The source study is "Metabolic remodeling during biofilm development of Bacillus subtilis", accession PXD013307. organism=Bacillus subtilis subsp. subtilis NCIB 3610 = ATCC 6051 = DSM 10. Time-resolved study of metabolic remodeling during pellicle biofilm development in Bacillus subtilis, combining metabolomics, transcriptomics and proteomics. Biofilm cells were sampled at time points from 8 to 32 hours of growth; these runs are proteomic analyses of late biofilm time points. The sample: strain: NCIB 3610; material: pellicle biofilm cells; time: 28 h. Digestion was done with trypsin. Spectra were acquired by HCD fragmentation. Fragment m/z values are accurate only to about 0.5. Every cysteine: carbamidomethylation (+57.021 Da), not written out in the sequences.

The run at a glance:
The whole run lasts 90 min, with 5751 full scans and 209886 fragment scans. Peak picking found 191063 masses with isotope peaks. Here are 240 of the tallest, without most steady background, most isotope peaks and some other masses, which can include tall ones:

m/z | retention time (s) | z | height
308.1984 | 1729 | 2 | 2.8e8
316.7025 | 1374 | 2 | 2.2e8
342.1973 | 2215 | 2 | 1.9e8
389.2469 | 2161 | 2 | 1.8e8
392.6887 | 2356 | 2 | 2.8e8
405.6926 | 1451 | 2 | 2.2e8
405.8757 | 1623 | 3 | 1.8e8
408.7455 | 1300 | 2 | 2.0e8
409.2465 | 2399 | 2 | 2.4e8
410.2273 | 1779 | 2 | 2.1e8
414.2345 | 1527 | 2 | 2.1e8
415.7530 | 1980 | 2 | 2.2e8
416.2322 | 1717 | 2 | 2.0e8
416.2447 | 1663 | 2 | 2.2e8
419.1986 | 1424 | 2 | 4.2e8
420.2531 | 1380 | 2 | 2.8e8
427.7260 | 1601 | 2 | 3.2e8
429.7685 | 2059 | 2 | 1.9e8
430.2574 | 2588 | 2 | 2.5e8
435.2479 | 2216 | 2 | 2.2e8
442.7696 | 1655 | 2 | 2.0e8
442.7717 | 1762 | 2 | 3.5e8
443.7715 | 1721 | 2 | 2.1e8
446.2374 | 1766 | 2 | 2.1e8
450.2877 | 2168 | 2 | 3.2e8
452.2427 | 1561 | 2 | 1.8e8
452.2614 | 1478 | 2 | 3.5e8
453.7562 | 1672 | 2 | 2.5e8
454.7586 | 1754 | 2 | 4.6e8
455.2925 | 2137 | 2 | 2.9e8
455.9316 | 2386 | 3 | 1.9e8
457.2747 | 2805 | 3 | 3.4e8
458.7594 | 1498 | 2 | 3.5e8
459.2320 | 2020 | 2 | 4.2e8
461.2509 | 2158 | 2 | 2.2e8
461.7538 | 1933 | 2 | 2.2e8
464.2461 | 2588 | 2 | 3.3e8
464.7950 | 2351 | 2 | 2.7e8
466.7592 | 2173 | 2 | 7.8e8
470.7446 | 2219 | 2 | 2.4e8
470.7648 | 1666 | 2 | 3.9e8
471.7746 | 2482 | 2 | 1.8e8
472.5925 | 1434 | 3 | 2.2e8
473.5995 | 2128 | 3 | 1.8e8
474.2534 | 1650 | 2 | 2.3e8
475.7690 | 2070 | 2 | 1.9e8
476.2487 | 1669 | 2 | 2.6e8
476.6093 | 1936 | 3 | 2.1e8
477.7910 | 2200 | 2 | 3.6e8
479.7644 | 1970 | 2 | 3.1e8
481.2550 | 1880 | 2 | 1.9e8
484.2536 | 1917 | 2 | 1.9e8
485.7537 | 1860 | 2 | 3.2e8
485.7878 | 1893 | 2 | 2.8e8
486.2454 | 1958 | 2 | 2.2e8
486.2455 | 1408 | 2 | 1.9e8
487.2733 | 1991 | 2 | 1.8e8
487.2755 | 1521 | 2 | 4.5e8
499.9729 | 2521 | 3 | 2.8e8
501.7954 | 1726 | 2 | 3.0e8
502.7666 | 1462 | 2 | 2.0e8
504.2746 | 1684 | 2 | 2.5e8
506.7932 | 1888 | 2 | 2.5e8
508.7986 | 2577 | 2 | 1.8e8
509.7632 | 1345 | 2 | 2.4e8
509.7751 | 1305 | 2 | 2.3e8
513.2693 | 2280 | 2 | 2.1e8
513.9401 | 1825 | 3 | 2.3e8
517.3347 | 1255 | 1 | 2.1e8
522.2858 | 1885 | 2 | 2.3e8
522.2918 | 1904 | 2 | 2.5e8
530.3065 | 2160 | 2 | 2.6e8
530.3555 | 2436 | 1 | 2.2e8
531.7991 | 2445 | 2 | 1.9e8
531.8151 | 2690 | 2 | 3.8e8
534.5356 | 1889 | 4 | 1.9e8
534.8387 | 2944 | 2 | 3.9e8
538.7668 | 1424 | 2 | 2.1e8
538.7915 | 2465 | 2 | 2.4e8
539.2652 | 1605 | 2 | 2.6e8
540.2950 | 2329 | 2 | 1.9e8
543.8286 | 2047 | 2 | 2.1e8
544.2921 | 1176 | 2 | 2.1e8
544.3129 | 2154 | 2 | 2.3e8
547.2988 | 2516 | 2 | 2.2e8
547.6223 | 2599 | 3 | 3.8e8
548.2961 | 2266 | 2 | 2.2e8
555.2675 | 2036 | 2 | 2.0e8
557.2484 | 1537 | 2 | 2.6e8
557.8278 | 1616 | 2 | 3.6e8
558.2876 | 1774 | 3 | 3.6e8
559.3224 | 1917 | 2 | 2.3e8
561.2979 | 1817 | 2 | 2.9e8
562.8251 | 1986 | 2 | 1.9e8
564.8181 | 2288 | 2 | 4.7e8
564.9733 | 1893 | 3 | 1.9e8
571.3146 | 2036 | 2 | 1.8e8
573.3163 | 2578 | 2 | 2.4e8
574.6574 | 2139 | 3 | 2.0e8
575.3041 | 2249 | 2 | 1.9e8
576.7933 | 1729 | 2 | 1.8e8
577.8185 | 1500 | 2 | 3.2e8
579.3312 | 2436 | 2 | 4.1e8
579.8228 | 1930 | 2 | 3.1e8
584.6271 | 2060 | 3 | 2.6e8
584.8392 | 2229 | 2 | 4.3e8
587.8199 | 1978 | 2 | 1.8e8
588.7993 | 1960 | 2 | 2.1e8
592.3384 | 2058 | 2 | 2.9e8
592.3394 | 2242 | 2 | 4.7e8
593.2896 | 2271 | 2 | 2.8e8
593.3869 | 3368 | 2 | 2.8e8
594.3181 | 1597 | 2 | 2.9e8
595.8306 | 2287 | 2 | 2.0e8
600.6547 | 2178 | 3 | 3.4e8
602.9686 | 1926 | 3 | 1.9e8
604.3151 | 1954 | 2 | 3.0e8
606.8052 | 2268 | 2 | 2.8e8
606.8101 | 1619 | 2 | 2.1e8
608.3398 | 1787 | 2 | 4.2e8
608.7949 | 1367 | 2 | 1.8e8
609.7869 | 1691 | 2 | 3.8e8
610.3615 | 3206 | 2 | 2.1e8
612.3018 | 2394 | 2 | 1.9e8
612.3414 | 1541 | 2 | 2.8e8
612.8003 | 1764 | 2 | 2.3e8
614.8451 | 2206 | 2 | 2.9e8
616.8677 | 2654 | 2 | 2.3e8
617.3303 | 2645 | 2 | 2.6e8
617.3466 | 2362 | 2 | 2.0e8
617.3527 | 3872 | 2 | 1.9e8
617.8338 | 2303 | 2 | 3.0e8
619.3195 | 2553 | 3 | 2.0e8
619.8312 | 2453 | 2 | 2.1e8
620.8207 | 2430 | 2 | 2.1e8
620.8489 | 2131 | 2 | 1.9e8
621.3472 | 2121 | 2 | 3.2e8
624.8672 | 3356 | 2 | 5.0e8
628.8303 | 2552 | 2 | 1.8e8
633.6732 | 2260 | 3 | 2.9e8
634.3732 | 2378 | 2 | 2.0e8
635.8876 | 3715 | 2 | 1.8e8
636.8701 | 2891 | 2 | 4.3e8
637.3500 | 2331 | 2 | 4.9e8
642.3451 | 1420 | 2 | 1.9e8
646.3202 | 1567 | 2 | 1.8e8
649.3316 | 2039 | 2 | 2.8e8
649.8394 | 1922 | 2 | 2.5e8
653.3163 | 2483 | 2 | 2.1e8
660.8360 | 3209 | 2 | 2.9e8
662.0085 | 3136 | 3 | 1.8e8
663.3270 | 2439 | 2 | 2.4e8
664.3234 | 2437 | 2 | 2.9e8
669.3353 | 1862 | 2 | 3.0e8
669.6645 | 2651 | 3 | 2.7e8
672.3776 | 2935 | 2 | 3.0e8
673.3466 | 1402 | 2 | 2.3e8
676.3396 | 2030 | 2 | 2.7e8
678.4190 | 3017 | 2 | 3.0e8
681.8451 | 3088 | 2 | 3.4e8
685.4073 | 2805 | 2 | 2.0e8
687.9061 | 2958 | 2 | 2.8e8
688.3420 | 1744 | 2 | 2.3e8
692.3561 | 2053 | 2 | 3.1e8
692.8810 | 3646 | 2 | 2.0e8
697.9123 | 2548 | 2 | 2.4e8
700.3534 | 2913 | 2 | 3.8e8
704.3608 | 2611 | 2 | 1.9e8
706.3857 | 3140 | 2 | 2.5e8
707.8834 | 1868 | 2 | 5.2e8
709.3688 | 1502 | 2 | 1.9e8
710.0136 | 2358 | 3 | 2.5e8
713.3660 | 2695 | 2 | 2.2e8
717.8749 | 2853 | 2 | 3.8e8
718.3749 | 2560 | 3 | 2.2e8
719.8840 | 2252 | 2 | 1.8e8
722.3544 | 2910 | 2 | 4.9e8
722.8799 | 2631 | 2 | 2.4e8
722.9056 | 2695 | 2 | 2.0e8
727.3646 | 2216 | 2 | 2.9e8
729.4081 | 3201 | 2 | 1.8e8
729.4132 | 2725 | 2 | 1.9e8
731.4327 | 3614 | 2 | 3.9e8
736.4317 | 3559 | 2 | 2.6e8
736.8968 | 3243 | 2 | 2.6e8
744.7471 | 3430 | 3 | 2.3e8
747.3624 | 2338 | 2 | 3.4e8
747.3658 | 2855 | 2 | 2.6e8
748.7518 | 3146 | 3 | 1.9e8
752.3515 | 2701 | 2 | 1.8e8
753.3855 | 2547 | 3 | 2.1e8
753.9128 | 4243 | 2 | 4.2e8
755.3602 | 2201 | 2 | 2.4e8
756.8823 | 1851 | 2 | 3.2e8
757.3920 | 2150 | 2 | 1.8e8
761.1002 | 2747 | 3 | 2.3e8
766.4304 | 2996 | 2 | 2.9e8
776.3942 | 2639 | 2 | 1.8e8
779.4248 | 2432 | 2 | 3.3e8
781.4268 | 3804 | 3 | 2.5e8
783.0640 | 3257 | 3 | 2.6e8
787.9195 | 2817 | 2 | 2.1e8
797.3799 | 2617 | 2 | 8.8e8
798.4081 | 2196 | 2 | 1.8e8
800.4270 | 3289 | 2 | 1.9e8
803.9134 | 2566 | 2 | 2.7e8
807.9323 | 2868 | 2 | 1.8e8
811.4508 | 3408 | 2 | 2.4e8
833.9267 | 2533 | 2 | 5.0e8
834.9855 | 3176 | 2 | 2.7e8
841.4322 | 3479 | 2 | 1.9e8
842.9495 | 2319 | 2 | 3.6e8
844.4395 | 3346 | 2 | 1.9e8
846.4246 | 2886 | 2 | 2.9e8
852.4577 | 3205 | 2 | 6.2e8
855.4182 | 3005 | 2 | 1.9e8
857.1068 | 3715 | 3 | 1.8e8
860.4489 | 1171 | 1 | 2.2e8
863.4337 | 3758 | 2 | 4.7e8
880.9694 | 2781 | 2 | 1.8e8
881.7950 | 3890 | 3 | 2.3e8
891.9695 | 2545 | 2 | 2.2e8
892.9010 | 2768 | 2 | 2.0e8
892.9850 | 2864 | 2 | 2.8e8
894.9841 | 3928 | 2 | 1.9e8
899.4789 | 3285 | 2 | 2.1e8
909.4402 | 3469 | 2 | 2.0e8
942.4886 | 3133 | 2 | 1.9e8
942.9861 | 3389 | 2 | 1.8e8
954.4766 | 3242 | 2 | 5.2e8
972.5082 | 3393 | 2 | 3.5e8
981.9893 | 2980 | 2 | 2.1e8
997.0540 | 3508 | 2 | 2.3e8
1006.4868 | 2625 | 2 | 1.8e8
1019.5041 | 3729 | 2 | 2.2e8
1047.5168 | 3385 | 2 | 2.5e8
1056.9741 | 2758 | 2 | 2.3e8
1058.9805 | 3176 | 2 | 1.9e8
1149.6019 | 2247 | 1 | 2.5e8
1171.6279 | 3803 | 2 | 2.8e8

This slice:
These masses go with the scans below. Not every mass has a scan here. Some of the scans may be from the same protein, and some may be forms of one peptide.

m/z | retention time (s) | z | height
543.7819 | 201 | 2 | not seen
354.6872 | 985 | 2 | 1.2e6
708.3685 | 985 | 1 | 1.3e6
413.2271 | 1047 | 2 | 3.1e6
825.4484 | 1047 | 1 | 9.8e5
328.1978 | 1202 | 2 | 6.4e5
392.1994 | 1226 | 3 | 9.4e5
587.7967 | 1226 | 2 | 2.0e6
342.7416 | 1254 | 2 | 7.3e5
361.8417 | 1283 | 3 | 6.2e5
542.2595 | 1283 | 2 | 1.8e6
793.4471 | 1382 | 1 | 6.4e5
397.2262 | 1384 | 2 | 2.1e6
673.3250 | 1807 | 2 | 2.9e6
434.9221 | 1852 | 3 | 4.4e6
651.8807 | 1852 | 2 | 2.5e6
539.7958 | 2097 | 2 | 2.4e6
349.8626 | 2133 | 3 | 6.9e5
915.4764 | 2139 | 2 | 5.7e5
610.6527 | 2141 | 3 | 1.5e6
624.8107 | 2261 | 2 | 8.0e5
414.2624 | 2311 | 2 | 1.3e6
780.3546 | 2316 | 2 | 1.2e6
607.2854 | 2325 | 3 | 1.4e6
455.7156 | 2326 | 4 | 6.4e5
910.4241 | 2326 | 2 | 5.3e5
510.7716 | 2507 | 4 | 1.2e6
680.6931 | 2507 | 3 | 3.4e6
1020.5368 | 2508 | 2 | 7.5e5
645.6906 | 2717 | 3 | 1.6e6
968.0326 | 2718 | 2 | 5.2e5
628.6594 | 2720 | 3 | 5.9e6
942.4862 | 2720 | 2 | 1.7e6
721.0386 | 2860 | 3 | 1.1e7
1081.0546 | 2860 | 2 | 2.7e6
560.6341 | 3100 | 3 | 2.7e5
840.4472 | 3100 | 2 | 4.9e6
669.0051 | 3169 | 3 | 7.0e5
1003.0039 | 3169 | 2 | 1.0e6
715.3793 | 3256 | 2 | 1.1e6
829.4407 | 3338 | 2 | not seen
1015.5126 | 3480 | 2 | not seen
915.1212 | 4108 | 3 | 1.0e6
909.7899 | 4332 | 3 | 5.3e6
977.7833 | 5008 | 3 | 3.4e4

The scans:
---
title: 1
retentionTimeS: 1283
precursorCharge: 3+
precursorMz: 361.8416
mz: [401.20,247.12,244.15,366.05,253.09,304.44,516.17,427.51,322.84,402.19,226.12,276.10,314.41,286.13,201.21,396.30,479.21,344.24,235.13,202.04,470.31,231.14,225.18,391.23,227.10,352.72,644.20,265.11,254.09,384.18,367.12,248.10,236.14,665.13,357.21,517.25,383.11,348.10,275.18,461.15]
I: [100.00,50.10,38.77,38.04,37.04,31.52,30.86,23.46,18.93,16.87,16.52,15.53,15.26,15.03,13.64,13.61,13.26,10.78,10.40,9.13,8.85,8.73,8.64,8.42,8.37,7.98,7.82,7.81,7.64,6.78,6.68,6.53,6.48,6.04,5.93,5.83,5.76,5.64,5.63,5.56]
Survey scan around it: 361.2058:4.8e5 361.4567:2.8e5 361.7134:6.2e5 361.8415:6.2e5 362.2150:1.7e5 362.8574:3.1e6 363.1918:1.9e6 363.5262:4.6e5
Peptide: EYFKDPER
Estimated confidence: high, 99%
Fragment annotation: 401.20 is y3+, 304.44 is y2+, 516.17 is y4+, 322.84 is y5++, 402.19 is y3+ iso1, 286.13 is y2-H2O+, 201.21 is y3++, 396.30 is y6++, 644.20 is y5+, 265.11 is a2+, 384.18 is y3-NH3+, 517.25 is y4+ iso1, 383.11 is y3-H2O+, 275.18 is b2-H2O+

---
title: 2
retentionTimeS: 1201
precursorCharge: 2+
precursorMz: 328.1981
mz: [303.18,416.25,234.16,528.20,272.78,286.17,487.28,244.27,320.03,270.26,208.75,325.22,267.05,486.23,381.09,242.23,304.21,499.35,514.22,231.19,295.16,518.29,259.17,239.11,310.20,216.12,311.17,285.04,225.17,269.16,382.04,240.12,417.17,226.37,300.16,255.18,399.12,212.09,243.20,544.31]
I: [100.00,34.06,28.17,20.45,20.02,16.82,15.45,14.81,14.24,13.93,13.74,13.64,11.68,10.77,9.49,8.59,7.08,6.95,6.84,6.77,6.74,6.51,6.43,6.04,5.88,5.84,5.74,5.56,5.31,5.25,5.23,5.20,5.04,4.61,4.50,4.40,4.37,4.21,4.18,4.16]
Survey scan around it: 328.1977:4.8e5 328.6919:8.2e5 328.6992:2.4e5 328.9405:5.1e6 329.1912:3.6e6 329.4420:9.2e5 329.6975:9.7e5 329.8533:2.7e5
Peptide: no reliable match

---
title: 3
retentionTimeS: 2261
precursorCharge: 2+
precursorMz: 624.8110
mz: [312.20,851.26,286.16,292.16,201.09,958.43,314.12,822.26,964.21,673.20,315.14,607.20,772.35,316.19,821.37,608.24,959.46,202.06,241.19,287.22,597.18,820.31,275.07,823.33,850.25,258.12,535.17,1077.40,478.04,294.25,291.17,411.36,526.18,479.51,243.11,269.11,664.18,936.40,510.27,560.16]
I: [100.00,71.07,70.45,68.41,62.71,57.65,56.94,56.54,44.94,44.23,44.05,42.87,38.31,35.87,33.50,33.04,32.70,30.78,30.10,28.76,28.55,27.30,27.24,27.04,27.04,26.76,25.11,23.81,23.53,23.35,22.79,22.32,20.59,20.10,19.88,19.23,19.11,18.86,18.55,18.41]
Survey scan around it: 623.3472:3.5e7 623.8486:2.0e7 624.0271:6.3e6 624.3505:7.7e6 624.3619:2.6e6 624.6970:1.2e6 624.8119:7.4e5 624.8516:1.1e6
Peptide: TALLWEDESGK
Estimated confidence: fairly high, 90%
Fragment annotation: 286.16 is b3+, 958.43 is b8+, 959.46 is b8+ iso1, 850.25 is y7+, 258.12 is a3+, 535.17 is y5+, 291.17 is y3+, 664.18 is y6+

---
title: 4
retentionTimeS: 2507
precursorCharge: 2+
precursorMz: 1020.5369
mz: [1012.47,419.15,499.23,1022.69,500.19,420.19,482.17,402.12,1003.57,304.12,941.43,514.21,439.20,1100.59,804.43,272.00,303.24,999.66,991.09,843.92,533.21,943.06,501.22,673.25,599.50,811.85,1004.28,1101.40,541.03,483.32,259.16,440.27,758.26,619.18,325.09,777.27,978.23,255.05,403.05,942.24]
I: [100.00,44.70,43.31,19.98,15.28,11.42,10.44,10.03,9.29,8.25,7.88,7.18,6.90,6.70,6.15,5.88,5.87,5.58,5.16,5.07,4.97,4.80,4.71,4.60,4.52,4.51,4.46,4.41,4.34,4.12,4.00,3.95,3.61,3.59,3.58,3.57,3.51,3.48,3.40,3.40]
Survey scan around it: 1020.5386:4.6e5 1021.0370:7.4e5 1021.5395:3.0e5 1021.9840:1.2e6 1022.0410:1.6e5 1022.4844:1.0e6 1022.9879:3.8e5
Peptide: RFDLSALHSAVSAGEPLNR
Estimated confidence: high, 99%
Fragment annotation: 1012.47 is p-NH3++, 419.15 is b3+, 499.23 is y4+, 500.19 is y4+ iso1, 420.19 is b3+ iso1, 482.17 is y4-NH3+, 402.12 is b3-NH3+ or y3+, 304.12 is b2+, 514.21 is b4-H2O+, 1100.59 is y11+, 272.00 is y2-NH3+, 673.25 is b6-NH3+, 1101.40 is y11+ iso1, 483.32 is y4-NH3+ iso1

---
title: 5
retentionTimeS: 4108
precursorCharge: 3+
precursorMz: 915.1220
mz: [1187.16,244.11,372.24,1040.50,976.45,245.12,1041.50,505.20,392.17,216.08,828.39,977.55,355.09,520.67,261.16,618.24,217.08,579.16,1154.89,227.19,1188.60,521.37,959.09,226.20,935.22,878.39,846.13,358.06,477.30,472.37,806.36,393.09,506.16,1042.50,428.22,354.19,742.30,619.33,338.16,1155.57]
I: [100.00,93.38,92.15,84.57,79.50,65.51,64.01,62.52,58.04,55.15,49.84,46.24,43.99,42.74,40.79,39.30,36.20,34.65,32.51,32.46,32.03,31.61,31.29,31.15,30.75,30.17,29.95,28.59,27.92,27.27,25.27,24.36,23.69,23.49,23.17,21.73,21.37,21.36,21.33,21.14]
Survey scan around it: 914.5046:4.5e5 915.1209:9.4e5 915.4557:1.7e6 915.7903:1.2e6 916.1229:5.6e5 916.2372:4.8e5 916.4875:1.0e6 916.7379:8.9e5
Peptide: NEQPFFLILDELEDPHNLGSIM[Oxidation]R
Estimated confidence: fairly high, 90%
Fragment annotation: 244.11 is b2+, 372.24 is b3+, 1040.50 is y9+, 1041.50 is y9+ iso1, 216.08 is a2+, 579.16 is y5+, 1154.89 is b20++, 878.39 is y15++, 472.37 is y8++, 806.36 is y7+, 354.19 is b3-H2O+, 1155.57 is y10+

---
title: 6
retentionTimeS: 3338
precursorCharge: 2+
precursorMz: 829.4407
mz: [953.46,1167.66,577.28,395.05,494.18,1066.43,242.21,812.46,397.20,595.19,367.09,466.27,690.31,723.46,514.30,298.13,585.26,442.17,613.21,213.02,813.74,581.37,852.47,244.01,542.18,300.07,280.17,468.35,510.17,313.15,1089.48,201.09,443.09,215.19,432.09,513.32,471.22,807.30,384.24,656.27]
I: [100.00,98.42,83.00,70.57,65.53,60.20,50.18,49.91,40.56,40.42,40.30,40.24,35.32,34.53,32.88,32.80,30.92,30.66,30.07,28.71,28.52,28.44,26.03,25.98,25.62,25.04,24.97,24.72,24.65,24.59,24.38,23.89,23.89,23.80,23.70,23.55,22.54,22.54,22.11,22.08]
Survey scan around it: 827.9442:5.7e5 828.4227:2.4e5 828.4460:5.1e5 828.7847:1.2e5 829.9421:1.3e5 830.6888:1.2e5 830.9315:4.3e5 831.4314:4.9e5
Peptide: none found

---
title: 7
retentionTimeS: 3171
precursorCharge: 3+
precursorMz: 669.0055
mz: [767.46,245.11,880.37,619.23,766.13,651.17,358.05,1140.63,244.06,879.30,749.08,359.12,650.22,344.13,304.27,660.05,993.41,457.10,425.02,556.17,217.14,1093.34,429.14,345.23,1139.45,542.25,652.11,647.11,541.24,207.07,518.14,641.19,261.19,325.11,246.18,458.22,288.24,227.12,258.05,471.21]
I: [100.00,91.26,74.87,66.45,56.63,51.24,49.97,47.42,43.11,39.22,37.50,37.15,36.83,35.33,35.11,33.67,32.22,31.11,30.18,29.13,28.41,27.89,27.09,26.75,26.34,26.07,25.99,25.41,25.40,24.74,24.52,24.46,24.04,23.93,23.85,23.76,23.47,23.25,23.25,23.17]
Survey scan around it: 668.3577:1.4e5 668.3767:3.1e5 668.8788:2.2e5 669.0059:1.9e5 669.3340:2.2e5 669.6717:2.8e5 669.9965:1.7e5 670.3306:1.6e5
Peptide: EDLIAPVQYNLVNEMEK
Estimated confidence: fairly high, 90%
Fragment annotation: 245.11 is b2+, 358.05 is b3+, 749.08 is y6+, 650.22 is y5+, 1139.45 is y9+, 542.25 is b5+, 518.14 is y4-H2O+, 258.05 is y2-H2O+, 471.21 is b4+

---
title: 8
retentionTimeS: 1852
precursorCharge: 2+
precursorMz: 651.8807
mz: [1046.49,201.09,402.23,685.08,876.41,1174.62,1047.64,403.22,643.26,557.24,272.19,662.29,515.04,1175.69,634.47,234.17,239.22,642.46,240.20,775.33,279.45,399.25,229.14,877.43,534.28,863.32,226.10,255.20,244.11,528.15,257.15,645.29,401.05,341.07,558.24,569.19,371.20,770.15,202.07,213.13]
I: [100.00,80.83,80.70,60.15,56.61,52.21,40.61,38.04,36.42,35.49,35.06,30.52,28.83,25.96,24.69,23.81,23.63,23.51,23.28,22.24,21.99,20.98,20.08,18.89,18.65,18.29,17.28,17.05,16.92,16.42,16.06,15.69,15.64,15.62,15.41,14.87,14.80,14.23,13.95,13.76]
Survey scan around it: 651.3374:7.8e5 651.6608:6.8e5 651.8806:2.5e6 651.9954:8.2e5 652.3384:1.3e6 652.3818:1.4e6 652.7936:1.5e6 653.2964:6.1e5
Peptide: KQGITIQYVPR
Estimated confidence: high, 99%
Fragment annotation: 1046.49 is y9+, 876.41 is y7+, 1174.62 is y10+, 1047.64 is y9+ iso1, 272.19 is y2+, 662.29 is y5+, 1175.69 is y10+ iso1, 239.22 is b2-H2O+, 775.33 is y6+, 399.25 is a4+, 229.14 is a2+, 877.43 is y7+ iso1, 534.28 is y4+, 528.15 is b5+, 257.15 is b2+, 645.29 is y5-NH3+, 371.20 is y3+

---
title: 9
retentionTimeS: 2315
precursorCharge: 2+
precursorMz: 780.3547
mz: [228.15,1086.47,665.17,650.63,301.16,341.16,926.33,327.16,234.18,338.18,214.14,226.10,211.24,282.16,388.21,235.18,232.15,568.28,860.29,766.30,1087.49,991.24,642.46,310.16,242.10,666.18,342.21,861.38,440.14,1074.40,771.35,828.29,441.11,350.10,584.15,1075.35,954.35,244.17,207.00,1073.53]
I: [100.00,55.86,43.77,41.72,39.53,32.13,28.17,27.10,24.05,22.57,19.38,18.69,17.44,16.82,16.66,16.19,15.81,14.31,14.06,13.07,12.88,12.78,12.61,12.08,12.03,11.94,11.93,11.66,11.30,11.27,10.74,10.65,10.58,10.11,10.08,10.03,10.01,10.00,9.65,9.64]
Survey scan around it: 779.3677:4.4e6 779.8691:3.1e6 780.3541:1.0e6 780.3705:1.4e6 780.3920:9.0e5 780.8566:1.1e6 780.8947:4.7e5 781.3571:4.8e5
Peptide: INVFCCTPTEYR
Estimated confidence: high, 99%
Fragment annotation: 228.15 is b2+, 1086.47 is y8+, 665.17 is y5+, 926.33 is y7+, 327.16 is b3+, 338.18 is y2+, 211.24 is b2-NH3+, 568.28 is y4+, 766.30 is y6+, 1087.49 is y8+ iso1, 310.16 is b3-NH3+, 666.18 is y5+ iso1, 771.35 is p-H2O++

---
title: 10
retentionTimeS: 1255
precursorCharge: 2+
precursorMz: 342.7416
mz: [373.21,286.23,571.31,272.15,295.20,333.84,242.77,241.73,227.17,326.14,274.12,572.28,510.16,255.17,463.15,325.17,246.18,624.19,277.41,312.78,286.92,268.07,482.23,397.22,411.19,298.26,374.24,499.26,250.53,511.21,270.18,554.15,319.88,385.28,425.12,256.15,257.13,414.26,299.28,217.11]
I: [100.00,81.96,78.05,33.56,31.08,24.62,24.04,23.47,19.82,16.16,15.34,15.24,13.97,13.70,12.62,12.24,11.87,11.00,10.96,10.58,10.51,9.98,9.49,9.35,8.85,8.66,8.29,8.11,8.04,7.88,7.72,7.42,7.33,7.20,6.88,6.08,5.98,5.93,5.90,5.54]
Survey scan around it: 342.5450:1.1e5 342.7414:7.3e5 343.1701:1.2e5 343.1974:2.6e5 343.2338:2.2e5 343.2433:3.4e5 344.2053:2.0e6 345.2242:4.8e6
Peptide: unidentified

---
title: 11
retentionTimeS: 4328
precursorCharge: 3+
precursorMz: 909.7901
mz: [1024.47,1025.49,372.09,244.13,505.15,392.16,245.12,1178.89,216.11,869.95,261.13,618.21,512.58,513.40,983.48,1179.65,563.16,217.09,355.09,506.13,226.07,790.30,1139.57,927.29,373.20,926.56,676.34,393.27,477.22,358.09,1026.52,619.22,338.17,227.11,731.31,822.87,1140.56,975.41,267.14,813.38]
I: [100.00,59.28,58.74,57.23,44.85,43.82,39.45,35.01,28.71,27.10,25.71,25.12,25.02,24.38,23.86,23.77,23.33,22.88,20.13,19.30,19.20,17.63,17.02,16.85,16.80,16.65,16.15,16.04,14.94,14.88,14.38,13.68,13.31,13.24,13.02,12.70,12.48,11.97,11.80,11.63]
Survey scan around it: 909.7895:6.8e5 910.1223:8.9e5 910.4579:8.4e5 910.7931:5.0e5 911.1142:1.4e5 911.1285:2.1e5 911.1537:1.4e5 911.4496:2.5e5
Relative to scan 5, the neutral mass is about 16.00 Da lighter. The peaks in common include that scan's b2+ and b3+. Moved by the same mass, divided by the ion's charge: scan 5's y5+ to 563.16, y7+ to 790.30, y9+ to 1024.47, y10+ to 1139.57, y15++ to 869.95.
Peptide: NEQPFFLILDELEDPHNLGSIMR
Estimated confidence: high, 99%
Fragment annotation: 1024.47 is y9+, 1025.49 is y9+ iso1, 372.09 is b3+, 244.13 is b2+, 1178.89 is y20++, 216.11 is a2+, 869.95 is y15++, 618.21 is y16+++, 983.48 is y17++, 563.16 is y5+, 355.09 is b3-NH3+, 226.07 is b2-H2O+, 790.30 is y7+, 1139.57 is y10+, 927.29 is y8+, 373.20 is b3+ iso1, 926.56 is y16++, 676.34 is y6+, 1140.56 is y10+ iso1, 813.38 is y14++

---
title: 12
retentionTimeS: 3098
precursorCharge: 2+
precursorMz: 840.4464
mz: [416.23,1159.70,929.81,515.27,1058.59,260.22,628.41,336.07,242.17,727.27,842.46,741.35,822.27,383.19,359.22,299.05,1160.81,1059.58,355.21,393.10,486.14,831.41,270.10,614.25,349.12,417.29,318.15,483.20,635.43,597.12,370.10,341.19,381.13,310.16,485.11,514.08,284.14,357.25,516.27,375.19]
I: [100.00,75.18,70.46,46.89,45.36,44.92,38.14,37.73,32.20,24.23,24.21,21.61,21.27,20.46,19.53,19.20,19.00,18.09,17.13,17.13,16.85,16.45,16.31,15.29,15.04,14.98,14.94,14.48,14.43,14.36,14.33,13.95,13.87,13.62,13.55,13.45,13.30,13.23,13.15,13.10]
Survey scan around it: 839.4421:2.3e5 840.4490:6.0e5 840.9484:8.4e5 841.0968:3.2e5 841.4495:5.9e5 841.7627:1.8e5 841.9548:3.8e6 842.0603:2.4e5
Peptide: DGYGQTESTLLVGVLK
Estimated confidence: high, 99%
Fragment annotation: 416.23 is y4+, 1159.70 is y11+, 929.81 is y9+, 515.27 is y5+, 1058.59 is y10+, 260.22 is y2+, 628.41 is y6+, 336.07 is b3+, 242.17 is y2-H2O+, 842.46 is y8+, 741.35 is y7+, 359.22 is y3+, 1160.81 is y11+ iso1, 1059.58 is y10+ iso1, 393.10 is b4+, 831.41 is p-H2O++, 417.29 is y4+ iso1, 318.15 is b3-H2O+, 635.43 is y12-H2O++, 341.19 is y3-H2O+, 516.27 is y5+ iso1, 375.19 is b4-H2O+

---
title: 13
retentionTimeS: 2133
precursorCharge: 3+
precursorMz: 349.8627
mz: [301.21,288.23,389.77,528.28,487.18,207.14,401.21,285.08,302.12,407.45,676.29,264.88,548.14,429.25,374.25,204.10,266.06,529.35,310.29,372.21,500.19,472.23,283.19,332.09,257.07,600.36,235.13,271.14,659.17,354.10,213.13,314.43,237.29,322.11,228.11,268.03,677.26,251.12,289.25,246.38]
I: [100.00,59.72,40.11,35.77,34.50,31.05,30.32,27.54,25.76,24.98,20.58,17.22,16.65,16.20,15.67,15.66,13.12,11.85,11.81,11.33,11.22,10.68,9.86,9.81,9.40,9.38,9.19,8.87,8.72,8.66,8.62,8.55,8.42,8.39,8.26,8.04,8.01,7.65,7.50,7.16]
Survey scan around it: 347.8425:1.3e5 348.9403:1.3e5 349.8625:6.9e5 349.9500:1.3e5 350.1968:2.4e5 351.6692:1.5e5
Peptide: SFHQFLLR
Estimated confidence: high, 99%
Fragment annotation: 288.23 is y2+, 207.14 is a2+, 401.21 is y3+, 407.45 is y6++, 676.29 is y5+, 548.14 is y4+, 372.21 is b3+, 500.19 is b4+, 235.13 is b2+, 271.14 is y2-NH3+, 354.10 is b3-H2O+, 677.26 is y5+ iso1

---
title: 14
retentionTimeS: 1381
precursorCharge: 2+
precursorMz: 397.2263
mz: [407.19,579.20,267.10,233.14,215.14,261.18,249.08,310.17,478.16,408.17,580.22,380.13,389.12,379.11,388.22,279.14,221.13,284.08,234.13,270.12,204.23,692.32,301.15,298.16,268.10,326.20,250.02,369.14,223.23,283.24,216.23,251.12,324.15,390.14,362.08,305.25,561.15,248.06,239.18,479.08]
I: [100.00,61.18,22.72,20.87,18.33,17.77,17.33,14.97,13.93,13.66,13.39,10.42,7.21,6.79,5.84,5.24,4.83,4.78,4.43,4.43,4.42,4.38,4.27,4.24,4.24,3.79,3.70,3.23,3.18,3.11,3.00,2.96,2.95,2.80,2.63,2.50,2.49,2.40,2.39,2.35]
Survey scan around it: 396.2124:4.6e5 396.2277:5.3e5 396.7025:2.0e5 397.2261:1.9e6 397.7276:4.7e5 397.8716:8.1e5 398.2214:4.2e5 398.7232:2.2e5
Peptide: TITAPYK
Estimated confidence: high, 99%
Fragment annotation: 407.19 is y3+, 579.20 is y5+, 215.14 is b2+, 310.17 is y2+, 478.16 is y4+, 408.17 is y3+ iso1, 580.22 is y5+ iso1, 389.12 is y3-H2O+, 692.32 is y6+, 298.16 is b3-H2O+, 369.14 is b4-H2O+, 479.08 is y4+ iso1

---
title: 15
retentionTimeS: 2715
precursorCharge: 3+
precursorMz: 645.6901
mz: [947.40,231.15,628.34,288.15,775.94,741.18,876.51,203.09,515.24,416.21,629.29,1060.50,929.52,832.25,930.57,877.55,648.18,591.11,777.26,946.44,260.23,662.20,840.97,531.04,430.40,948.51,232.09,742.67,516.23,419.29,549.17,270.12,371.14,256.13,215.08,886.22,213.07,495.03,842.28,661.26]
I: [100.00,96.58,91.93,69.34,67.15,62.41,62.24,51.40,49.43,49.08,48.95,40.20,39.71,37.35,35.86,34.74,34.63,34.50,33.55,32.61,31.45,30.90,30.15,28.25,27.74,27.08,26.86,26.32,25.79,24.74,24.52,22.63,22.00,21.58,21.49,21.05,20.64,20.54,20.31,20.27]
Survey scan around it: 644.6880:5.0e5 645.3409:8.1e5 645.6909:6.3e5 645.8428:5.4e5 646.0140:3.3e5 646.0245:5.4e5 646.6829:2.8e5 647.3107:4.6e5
Relative to scan 12, the neutral mass is about 255.17 Da heavier. Recurring here: that scan's y2+, y4+, y5+, y6+, y7+, y8+ and y9+. Shifted by that mass: that scan's b3+ to 591.11 (b5+ here), b4+ to 648.18 (b6+ here).
Peptide: VRDGYGQTESTLLVGVLK
Estimated confidence: high, 99%
Fragment annotation: 628.34 is y6+, 741.18 is y7+, 515.24 is y5+, 416.21 is y4+, 629.29 is y6+ iso1, 929.52 is y9+, 648.18 is b6+, 591.11 is b5+, 260.23 is y2+, 371.14 is b3+, 256.13 is b2+, 215.08 is b4++, 886.22 is b17-H2O++ or b17-NH3++, 495.03 is b9-H2O++ or b9-NH3++, 842.28 is y8+

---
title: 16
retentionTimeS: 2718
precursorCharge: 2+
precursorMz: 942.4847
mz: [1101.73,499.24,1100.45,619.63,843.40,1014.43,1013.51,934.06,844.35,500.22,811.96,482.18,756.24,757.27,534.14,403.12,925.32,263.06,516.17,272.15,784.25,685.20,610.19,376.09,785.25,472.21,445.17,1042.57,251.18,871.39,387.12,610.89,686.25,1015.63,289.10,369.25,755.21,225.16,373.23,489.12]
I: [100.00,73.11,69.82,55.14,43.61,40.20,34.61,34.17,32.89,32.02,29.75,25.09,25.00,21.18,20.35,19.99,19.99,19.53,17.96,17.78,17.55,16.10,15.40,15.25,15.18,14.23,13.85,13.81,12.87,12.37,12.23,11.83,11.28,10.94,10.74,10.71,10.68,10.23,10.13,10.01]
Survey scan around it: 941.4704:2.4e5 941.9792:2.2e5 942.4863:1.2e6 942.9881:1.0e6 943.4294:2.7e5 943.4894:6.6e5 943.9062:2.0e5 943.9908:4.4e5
Compared with scan 4, this peptide measures about 156.10 Da lighter. Recurring here: scan 4's y4+ and y11+. Moved by the same mass: scan 4's b3+ to 263.06 (b2+ here).
Peptide: FDLSALHSAVSAGEPLNR
Estimated confidence: high, 99%
Fragment annotation: 499.24 is y4+, 1100.45 is y11+, 843.40 is y8+, 1013.51 is y10+, 500.22 is y4+ iso1, 482.18 is y4-NH3+, 756.24 is y7+, 534.14 is b5+, 925.32 is y9-NH3+ or b9-NH3+, 263.06 is b2+, 516.17 is b5-H2O+, 784.25 is b7+, 685.20 is y6+, 610.19 is y5-H2O+ or y12-H2O++, 376.09 is b3+, 445.17 is b4-H2O+, 871.39 is b8+, 289.10 is y2+

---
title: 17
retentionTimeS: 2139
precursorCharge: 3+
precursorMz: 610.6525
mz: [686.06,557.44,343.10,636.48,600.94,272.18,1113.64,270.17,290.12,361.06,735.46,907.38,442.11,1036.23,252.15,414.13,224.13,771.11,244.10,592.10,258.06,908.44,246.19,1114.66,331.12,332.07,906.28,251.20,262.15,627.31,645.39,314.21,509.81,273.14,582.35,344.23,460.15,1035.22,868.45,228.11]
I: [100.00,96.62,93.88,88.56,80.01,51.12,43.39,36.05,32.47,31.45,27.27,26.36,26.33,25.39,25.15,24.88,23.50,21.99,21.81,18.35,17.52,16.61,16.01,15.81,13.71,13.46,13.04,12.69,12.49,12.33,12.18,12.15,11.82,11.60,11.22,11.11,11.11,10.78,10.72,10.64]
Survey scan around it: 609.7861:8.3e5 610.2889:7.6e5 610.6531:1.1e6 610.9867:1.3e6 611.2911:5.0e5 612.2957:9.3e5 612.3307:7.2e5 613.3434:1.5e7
Peptide: ECAVVASPDEIRGSIVK
Estimated confidence: high, 99%
Fragment annotation: 686.06 is y13++, 557.44 is y10++, 343.10 is b3-H2O+, 636.48 is y12++, 600.94 is y11++, 272.18 is b2-H2O+, 1113.64 is y10+, 290.12 is b2+, 361.06 is b3+, 735.46 is y14++, 252.15 is y5++, 771.11 is y15++, 246.19 is y2+, 1114.66 is y10+ iso1, 262.15 is a2+, 627.31 is y12-H2O++, 460.15 is b4+, 228.11 is y2-H2O+

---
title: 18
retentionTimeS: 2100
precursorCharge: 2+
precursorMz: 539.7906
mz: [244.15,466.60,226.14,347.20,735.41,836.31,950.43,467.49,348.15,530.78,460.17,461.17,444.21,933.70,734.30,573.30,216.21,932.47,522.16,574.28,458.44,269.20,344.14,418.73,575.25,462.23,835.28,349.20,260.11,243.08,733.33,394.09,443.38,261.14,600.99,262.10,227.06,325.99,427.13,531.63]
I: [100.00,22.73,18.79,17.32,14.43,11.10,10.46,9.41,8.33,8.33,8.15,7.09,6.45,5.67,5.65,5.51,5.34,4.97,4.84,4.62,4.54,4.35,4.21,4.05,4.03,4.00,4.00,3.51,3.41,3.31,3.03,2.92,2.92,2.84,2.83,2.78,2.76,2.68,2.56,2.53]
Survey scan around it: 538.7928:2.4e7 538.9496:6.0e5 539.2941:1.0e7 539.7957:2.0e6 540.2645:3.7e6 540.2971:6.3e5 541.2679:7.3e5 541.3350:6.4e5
Peptide: LETNVDFLK
Estimated confidence: medium, 75%
Fragment annotation: 226.14 is b2-NH3+, 735.41 is y6+, 836.31 is y7+, 530.78 is p-H2O++, 932.47 is b8+, 522.16 is y4+, 344.14 is b3+, 418.73 is y7++, 260.11 is y2+

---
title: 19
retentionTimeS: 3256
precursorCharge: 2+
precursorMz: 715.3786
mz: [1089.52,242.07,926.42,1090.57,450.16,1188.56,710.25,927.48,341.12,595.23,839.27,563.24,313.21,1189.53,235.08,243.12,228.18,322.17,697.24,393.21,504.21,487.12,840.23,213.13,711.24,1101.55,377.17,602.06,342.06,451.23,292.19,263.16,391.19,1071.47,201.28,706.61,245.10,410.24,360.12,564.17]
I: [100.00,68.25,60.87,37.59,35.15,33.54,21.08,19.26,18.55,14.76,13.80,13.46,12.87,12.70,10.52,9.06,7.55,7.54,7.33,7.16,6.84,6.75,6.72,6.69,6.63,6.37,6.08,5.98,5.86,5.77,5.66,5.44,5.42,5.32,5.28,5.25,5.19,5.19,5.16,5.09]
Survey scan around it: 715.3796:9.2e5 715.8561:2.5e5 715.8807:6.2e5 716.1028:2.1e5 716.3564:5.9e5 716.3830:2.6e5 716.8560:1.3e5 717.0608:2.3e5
Peptide: GAIVYSEFIGAFR
Estimated confidence: high, 99%
Fragment annotation: 1089.52 is y9+, 242.07 is b3+, 926.42 is y8+, 1090.57 is y9+ iso1, 450.16 is y4+, 1188.56 is y10+, 710.25 is y6+, 927.48 is y8+ iso1, 341.12 is b4+, 595.23 is y10++, 839.27 is y7+, 563.24 is y5+, 313.21 is a4+, 1189.53 is y10+ iso1, 322.17 is y2+, 393.21 is y3+, 504.21 is b5+, 840.23 is y7+ iso1, 711.24 is y6+ iso1, 451.23 is y4+ iso1, 1071.47 is y9-H2O+, 564.17 is y5+ iso1

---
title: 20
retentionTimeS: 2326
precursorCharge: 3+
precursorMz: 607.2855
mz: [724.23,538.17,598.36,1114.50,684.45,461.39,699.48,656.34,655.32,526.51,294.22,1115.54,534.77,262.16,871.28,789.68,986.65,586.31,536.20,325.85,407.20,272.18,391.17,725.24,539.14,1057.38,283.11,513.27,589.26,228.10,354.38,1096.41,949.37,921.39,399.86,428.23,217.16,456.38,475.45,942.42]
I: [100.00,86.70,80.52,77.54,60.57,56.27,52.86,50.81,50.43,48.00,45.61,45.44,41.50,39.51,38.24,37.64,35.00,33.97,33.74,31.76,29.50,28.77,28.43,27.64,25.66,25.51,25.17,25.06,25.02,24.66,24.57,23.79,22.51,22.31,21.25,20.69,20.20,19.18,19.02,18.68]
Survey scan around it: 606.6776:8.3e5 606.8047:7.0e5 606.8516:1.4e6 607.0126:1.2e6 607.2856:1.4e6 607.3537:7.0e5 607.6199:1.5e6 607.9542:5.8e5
Peptide: ARKDEEGYFWFESR
Estimated confidence: fairly high, 90%
Fragment annotation: 724.23 is y5+, 538.17 is y4+, 262.16 is y2+, 871.28 is y6+, 391.17 is y3+, 725.24 is y5+ iso1, 539.14 is y4+ iso1, 228.10 is b2+, 1096.41 is b9+, 949.37 is b8+, 428.23 is b10+++, 475.45 is b8++

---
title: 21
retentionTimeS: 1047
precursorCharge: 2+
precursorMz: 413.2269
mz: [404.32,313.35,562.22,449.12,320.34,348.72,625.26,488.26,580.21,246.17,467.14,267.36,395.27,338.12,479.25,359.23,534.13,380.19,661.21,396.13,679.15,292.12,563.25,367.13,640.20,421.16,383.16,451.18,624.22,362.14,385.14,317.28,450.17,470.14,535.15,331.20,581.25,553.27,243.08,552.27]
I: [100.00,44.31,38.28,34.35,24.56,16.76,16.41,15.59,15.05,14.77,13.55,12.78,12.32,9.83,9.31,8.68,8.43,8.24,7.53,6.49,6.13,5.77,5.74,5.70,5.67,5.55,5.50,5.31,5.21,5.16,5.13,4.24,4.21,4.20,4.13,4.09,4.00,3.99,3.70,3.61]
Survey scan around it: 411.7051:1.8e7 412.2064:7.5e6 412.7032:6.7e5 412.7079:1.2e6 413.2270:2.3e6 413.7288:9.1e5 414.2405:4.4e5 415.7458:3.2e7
Peptide: EAHELVK
Estimated confidence: fairly high, 90%
Lower-ranked matches: IEHAEVK (very low, 5%)
Fragment annotation, assuming the first: 404.32 is p-H2O++, 313.35 is y5++, 562.22 is b5-H2O+, 449.12 is b4-H2O+, 348.72 is y6++, 625.26 is y5+, 488.26 is y4+, 580.21 is b5+, 246.17 is y2+, 467.14 is b4+, 338.12 is b3+, 359.23 is y3+, 661.21 is b6-H2O+, 563.25 is b5-H2O+ iso1, 450.17 is b4-H2O+ iso1, 581.25 is b5+ iso1, 552.27 is a5+

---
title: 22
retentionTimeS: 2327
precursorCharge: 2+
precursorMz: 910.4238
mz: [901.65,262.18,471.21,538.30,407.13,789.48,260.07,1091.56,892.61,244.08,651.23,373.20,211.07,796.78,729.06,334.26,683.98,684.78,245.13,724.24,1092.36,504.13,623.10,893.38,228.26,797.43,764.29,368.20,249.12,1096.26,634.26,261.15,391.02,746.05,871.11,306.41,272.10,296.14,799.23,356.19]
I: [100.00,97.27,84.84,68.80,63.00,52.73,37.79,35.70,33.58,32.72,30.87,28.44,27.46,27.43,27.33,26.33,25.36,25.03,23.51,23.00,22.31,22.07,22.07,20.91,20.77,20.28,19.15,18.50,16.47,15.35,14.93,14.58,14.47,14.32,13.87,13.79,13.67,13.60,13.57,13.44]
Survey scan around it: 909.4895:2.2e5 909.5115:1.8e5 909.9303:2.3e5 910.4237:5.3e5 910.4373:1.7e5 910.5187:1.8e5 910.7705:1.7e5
The same neutral mass as scan 20, in a different charge state and at about the same time. Recurring here: that scan's b2+, y2+, y3+, y4+ and y5+.
Peptide: ARKDEEGYFWFESR
Estimated confidence: high, 99%
Fragment annotation: 901.65 is p-H2O++, 262.18 is y2+, 471.21 is b4+, 538.30 is y4+, 1091.56 is y8+, 373.20 is y3-H2O+, 211.07 is b2-NH3+, 724.24 is y5+, 1092.36 is y8+ iso1, 228.26 is b2+, 391.02 is y3+, 356.19 is b3+

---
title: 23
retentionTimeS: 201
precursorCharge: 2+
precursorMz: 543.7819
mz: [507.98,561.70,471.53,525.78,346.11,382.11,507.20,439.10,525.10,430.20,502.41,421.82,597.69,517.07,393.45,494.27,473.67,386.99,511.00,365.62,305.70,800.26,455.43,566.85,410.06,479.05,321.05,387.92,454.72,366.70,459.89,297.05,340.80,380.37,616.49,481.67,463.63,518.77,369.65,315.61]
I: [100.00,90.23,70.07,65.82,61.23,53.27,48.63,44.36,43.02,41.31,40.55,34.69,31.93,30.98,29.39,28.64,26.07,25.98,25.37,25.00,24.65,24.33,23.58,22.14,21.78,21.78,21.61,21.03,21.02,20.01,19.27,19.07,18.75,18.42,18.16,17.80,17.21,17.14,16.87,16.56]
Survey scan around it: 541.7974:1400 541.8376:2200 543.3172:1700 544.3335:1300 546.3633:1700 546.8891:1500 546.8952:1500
Peptide: no reliable match

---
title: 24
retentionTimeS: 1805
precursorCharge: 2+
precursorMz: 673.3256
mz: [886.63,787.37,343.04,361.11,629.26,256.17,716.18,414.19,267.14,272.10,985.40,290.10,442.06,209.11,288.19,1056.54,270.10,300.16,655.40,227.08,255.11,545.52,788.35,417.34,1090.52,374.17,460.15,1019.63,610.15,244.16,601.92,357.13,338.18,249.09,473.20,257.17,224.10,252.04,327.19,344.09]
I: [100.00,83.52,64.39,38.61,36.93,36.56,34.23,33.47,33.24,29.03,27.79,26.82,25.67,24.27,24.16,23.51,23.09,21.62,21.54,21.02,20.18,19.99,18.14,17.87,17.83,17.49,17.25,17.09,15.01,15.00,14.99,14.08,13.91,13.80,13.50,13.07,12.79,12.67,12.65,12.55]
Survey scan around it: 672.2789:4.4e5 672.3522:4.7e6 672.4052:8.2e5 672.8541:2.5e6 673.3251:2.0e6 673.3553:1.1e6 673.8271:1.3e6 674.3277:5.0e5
Against scan 17, this peptide measures about 484.30 Da lighter. The peaks in common include that scan's b2+, b3+ and b4+. Shifted by that mass: scan 17's y10+ to 629.26 (y5+ here).
Peptide: ECAVVASPDEIR
Estimated confidence: high, 99%
Fragment annotation: 886.63 is y8+, 787.37 is y7+, 343.04 is b3-H2O+, 361.11 is b3+, 629.26 is y5+, 716.18 is y6+, 272.10 is b2-H2O+, 985.40 is y9+, 290.10 is b2+, 288.19 is y2+, 1056.54 is y10+, 270.10 is y2-H2O+, 788.35 is y7+ iso1, 417.34 is y3+, 460.15 is b4+

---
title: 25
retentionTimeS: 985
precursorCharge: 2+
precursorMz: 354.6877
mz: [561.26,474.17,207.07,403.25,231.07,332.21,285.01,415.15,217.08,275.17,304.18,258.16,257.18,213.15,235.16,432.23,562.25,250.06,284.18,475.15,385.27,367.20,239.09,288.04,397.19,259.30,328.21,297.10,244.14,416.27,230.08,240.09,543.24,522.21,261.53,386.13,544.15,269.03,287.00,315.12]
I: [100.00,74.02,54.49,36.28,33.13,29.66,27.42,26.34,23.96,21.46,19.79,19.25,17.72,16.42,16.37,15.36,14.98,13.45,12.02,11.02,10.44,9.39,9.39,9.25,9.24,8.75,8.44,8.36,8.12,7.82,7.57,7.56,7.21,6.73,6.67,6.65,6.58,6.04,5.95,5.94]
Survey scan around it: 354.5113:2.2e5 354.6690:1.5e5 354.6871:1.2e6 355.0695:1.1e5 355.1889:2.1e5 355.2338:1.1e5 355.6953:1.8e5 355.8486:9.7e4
Peptide: FSAAGQK
Estimated confidence: high, 99%
Fragment annotation: 561.26 is y6+, 474.17 is y5+, 207.07 is a2+, 403.25 is y4+, 332.21 is y3+, 217.08 is b2-H2O+, 275.17 is y2+, 258.16 is y2-NH3+, 257.18 is y2-H2O+, 235.16 is b2+, 475.15 is y5+ iso1, 288.04 is b3-H2O+, 543.24 is y6-H2O+, 315.12 is y3-NH3+

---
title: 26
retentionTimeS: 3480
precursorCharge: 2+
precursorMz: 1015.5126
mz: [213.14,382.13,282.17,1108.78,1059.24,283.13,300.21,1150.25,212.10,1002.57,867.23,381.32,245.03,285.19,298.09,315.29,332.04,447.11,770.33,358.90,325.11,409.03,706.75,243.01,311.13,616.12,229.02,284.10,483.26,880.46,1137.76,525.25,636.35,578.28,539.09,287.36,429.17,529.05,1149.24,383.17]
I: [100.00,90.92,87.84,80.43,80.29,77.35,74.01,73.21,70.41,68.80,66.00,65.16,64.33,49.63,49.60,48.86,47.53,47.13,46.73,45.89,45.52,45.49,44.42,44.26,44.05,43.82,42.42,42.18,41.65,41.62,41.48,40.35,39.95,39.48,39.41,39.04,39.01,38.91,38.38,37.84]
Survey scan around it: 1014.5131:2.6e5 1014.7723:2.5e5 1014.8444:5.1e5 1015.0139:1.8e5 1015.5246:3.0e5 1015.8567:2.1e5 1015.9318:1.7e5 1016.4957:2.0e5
Peptide: not identified

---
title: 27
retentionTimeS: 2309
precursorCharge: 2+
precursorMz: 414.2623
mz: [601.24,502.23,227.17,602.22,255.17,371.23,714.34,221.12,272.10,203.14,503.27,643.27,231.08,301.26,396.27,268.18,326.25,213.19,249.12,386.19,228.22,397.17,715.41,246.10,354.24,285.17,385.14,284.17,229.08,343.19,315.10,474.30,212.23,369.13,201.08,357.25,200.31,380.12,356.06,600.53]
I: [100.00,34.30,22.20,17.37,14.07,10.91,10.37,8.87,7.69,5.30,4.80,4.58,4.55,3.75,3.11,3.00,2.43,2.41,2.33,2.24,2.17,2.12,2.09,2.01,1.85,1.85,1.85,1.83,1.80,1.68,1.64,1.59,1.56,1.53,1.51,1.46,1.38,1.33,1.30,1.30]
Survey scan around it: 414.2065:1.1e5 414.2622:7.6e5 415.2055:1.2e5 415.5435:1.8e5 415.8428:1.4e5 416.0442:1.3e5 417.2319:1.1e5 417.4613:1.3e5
Peptide: LIVMVPR
Estimated confidence: high, 99%
Fragment annotation: 601.24 is y5+, 502.23 is y4+, 227.17 is b2+, 602.22 is y5+ iso1, 255.17 is y2-NH3+, 371.23 is y3+, 714.34 is y6+, 272.10 is y2+, 503.27 is y4+ iso1, 301.26 is y5++, 326.25 is b3+, 715.41 is y6+ iso1

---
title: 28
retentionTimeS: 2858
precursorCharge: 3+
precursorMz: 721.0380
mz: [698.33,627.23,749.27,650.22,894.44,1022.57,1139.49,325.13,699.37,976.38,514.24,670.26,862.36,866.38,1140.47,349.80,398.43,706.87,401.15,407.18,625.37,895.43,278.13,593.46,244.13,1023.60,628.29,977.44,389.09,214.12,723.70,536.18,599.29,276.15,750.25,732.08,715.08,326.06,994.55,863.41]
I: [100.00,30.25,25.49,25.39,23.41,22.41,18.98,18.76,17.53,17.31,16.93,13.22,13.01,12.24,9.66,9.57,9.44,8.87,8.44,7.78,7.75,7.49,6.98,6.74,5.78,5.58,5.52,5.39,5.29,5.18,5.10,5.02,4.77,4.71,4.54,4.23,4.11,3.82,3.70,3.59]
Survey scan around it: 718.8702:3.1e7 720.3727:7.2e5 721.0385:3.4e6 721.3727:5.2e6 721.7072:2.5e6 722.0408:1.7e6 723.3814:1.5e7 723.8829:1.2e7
Against scan 7, the neutral mass is about 156.10 Da heavier. Recurring here: that scan's y5+, y6+ and y9+. Shifted by that mass: that scan's b2+ to 401.15 (b3+ here), b3+ to 514.24 (b4+ here), b4+ to 627.23 (b5+ here), b5+ to 698.33 (b6+ here).
Peptide: REDLIAPVQYNLVNEMEK
Estimated confidence: high, 99%
Fragment annotation: 698.33 is b6+, 627.23 is b5+, 749.27 is y6+, 650.22 is y5+, 894.44 is b8+, 1022.57 is b9+, 1139.49 is y9+, 699.37 is b6+ iso1, 976.38 is y8+, 514.24 is b4+, 670.26 is a6+, 862.36 is y7+, 866.38 is a8+, 1140.47 is y9+ iso1, 349.80 is b6++, 398.43 is b7++, 706.87 is b12++, 401.15 is b3+, 407.18 is y3+, 625.37 is y10-H2O++, 895.43 is b8+ iso1, 593.46 is b10++, 1023.60 is b9+ iso1, 628.29 is b5+ iso1, 977.44 is y8+ iso1, 389.09 is y3-H2O+, 536.18 is y4+, 599.29 is a5+, 276.15 is y2+, 750.25 is y6+ iso1, 715.08 is p-H2O+++, 863.41 is y7+ iso1

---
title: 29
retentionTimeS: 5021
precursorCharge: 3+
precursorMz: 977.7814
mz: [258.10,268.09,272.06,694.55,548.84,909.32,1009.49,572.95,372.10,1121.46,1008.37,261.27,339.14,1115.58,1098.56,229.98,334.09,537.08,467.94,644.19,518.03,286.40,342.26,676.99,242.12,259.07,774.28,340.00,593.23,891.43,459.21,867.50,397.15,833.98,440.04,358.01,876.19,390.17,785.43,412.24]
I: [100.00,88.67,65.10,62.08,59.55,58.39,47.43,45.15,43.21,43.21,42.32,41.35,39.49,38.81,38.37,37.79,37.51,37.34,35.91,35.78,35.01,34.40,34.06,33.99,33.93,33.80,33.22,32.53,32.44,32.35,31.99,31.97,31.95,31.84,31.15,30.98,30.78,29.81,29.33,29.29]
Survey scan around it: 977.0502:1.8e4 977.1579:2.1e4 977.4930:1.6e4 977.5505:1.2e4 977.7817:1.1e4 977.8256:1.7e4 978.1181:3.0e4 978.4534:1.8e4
Peptide: no confident match

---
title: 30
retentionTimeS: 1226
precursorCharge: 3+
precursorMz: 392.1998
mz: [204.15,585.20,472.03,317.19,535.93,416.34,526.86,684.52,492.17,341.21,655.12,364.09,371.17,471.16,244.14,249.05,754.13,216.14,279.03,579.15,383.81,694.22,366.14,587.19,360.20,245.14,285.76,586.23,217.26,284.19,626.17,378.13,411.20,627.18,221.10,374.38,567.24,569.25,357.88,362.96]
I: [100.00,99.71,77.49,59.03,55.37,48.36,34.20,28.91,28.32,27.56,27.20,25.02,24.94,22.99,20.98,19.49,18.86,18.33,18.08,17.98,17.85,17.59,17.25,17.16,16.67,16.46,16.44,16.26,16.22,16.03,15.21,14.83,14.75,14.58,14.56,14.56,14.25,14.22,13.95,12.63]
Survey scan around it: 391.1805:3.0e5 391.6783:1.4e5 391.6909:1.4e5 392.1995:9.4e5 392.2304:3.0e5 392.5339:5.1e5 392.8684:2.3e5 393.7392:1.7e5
Peptide: SQQHDYVIGK
Estimated confidence: high, 99%
Fragment annotation: 204.15 is y2+, 317.19 is y3+, 416.34 is y4+ or y7++, 216.14 is b2+, 579.15 is y5+ or b5-NH3+, 694.22 is y6+

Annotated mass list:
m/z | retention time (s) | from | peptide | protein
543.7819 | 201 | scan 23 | unassigned | -
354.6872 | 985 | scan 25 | FSAAGQK | ytcI
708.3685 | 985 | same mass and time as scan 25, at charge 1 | FSAAGQK | ytcI
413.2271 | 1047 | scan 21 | EAHELVK | -
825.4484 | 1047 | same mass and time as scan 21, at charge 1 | EAHELVK | -
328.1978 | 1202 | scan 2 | unassigned | -
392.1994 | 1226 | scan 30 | SQQHDYVIGK | yacO
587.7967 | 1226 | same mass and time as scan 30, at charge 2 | SQQHDYVIGK | yacO
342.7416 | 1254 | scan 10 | unassigned | -
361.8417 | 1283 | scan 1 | EYFKDPER | ytcI
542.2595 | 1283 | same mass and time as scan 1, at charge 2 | EYFKDPER | ytcI
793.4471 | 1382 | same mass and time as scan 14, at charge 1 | TITAPYK | ytcI
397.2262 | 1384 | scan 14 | TITAPYK | ytcI
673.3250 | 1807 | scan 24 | ECAVVASPDEIR | ytcI
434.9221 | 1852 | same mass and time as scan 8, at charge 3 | KQGITIQYVPR | yacO
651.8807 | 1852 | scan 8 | KQGITIQYVPR | yacO
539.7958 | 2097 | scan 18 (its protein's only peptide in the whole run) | LETNVDFLK (uncertain) | Phage protein (A0AAP1E177), if the peptide is right (rests on one peptide)
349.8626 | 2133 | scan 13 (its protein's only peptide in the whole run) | SFHQFLLR | xerD (rests on one peptide)
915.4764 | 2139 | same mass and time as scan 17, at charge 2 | ECAVVASPDEIRGSIVK | ytcI
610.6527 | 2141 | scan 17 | ECAVVASPDEIRGSIVK | ytcI
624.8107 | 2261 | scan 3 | TALLWEDESGK | ytcI
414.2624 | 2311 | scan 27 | LIVMVPR | ytcI
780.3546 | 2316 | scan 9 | INVFCCTPTEYR | ytcI
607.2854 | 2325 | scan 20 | ARKDEEGYFWFESR | ytcI
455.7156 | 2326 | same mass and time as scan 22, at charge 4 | ARKDEEGYFWFESR | ytcI
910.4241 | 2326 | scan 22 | ARKDEEGYFWFESR | ytcI
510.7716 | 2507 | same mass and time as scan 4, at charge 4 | RFDLSALHSAVSAGEPLNR | ytcI
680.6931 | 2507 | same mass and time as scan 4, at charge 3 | RFDLSALHSAVSAGEPLNR | ytcI
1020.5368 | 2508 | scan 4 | RFDLSALHSAVSAGEPLNR | ytcI
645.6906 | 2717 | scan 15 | VRDGYGQTESTLLVGVLK | ytcI
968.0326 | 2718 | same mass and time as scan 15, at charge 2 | VRDGYGQTESTLLVGVLK | ytcI
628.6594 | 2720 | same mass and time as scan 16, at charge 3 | FDLSALHSAVSAGEPLNR | ytcI
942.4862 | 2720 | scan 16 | FDLSALHSAVSAGEPLNR | ytcI
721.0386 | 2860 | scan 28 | REDLIAPVQYNLVNEMEK | ytcI
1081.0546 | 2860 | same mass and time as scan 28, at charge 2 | REDLIAPVQYNLVNEMEK | ytcI
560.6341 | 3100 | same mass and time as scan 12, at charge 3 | DGYGQTESTLLVGVLK | ytcI
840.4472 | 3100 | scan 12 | DGYGQTESTLLVGVLK | ytcI
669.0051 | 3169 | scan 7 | EDLIAPVQYNLVNEMEK | ytcI
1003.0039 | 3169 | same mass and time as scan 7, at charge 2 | EDLIAPVQYNLVNEMEK | ytcI
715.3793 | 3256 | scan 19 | GAIVYSEFIGAFR | ytcI
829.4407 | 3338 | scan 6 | unassigned | -
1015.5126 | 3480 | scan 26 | unassigned | -
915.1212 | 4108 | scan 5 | NEQPFFLILDELEDPHNLGSIM[Oxidation]R | yacO
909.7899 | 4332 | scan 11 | NEQPFFLILDELEDPHNLGSIMR | yacO
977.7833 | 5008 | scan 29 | unassigned | -

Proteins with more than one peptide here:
- Scans 1, 3, 4, 7, 9, 12, 14, 15, 16, 17, 19, 20, 22, 24, 25, 27 and 28: 16 peptides of Uncharacterized acyl--CoA ligase YtcI (ytcI, C0SPB0). These scans cover residues 4-39, 70-76, 117-129, 262-273, 283-301, 315-332, 380-387, 403-416, 445-461 and 486-492 of its 529 residues.
- Scans 5, 8, 11 and 30: 3 peptides of Putative TrmH family tRNA/rRNA methyltransferase YacO (yacO, Q06753). These scans cover residues 2-11, 47-57 and 94-116 of its 249 residues.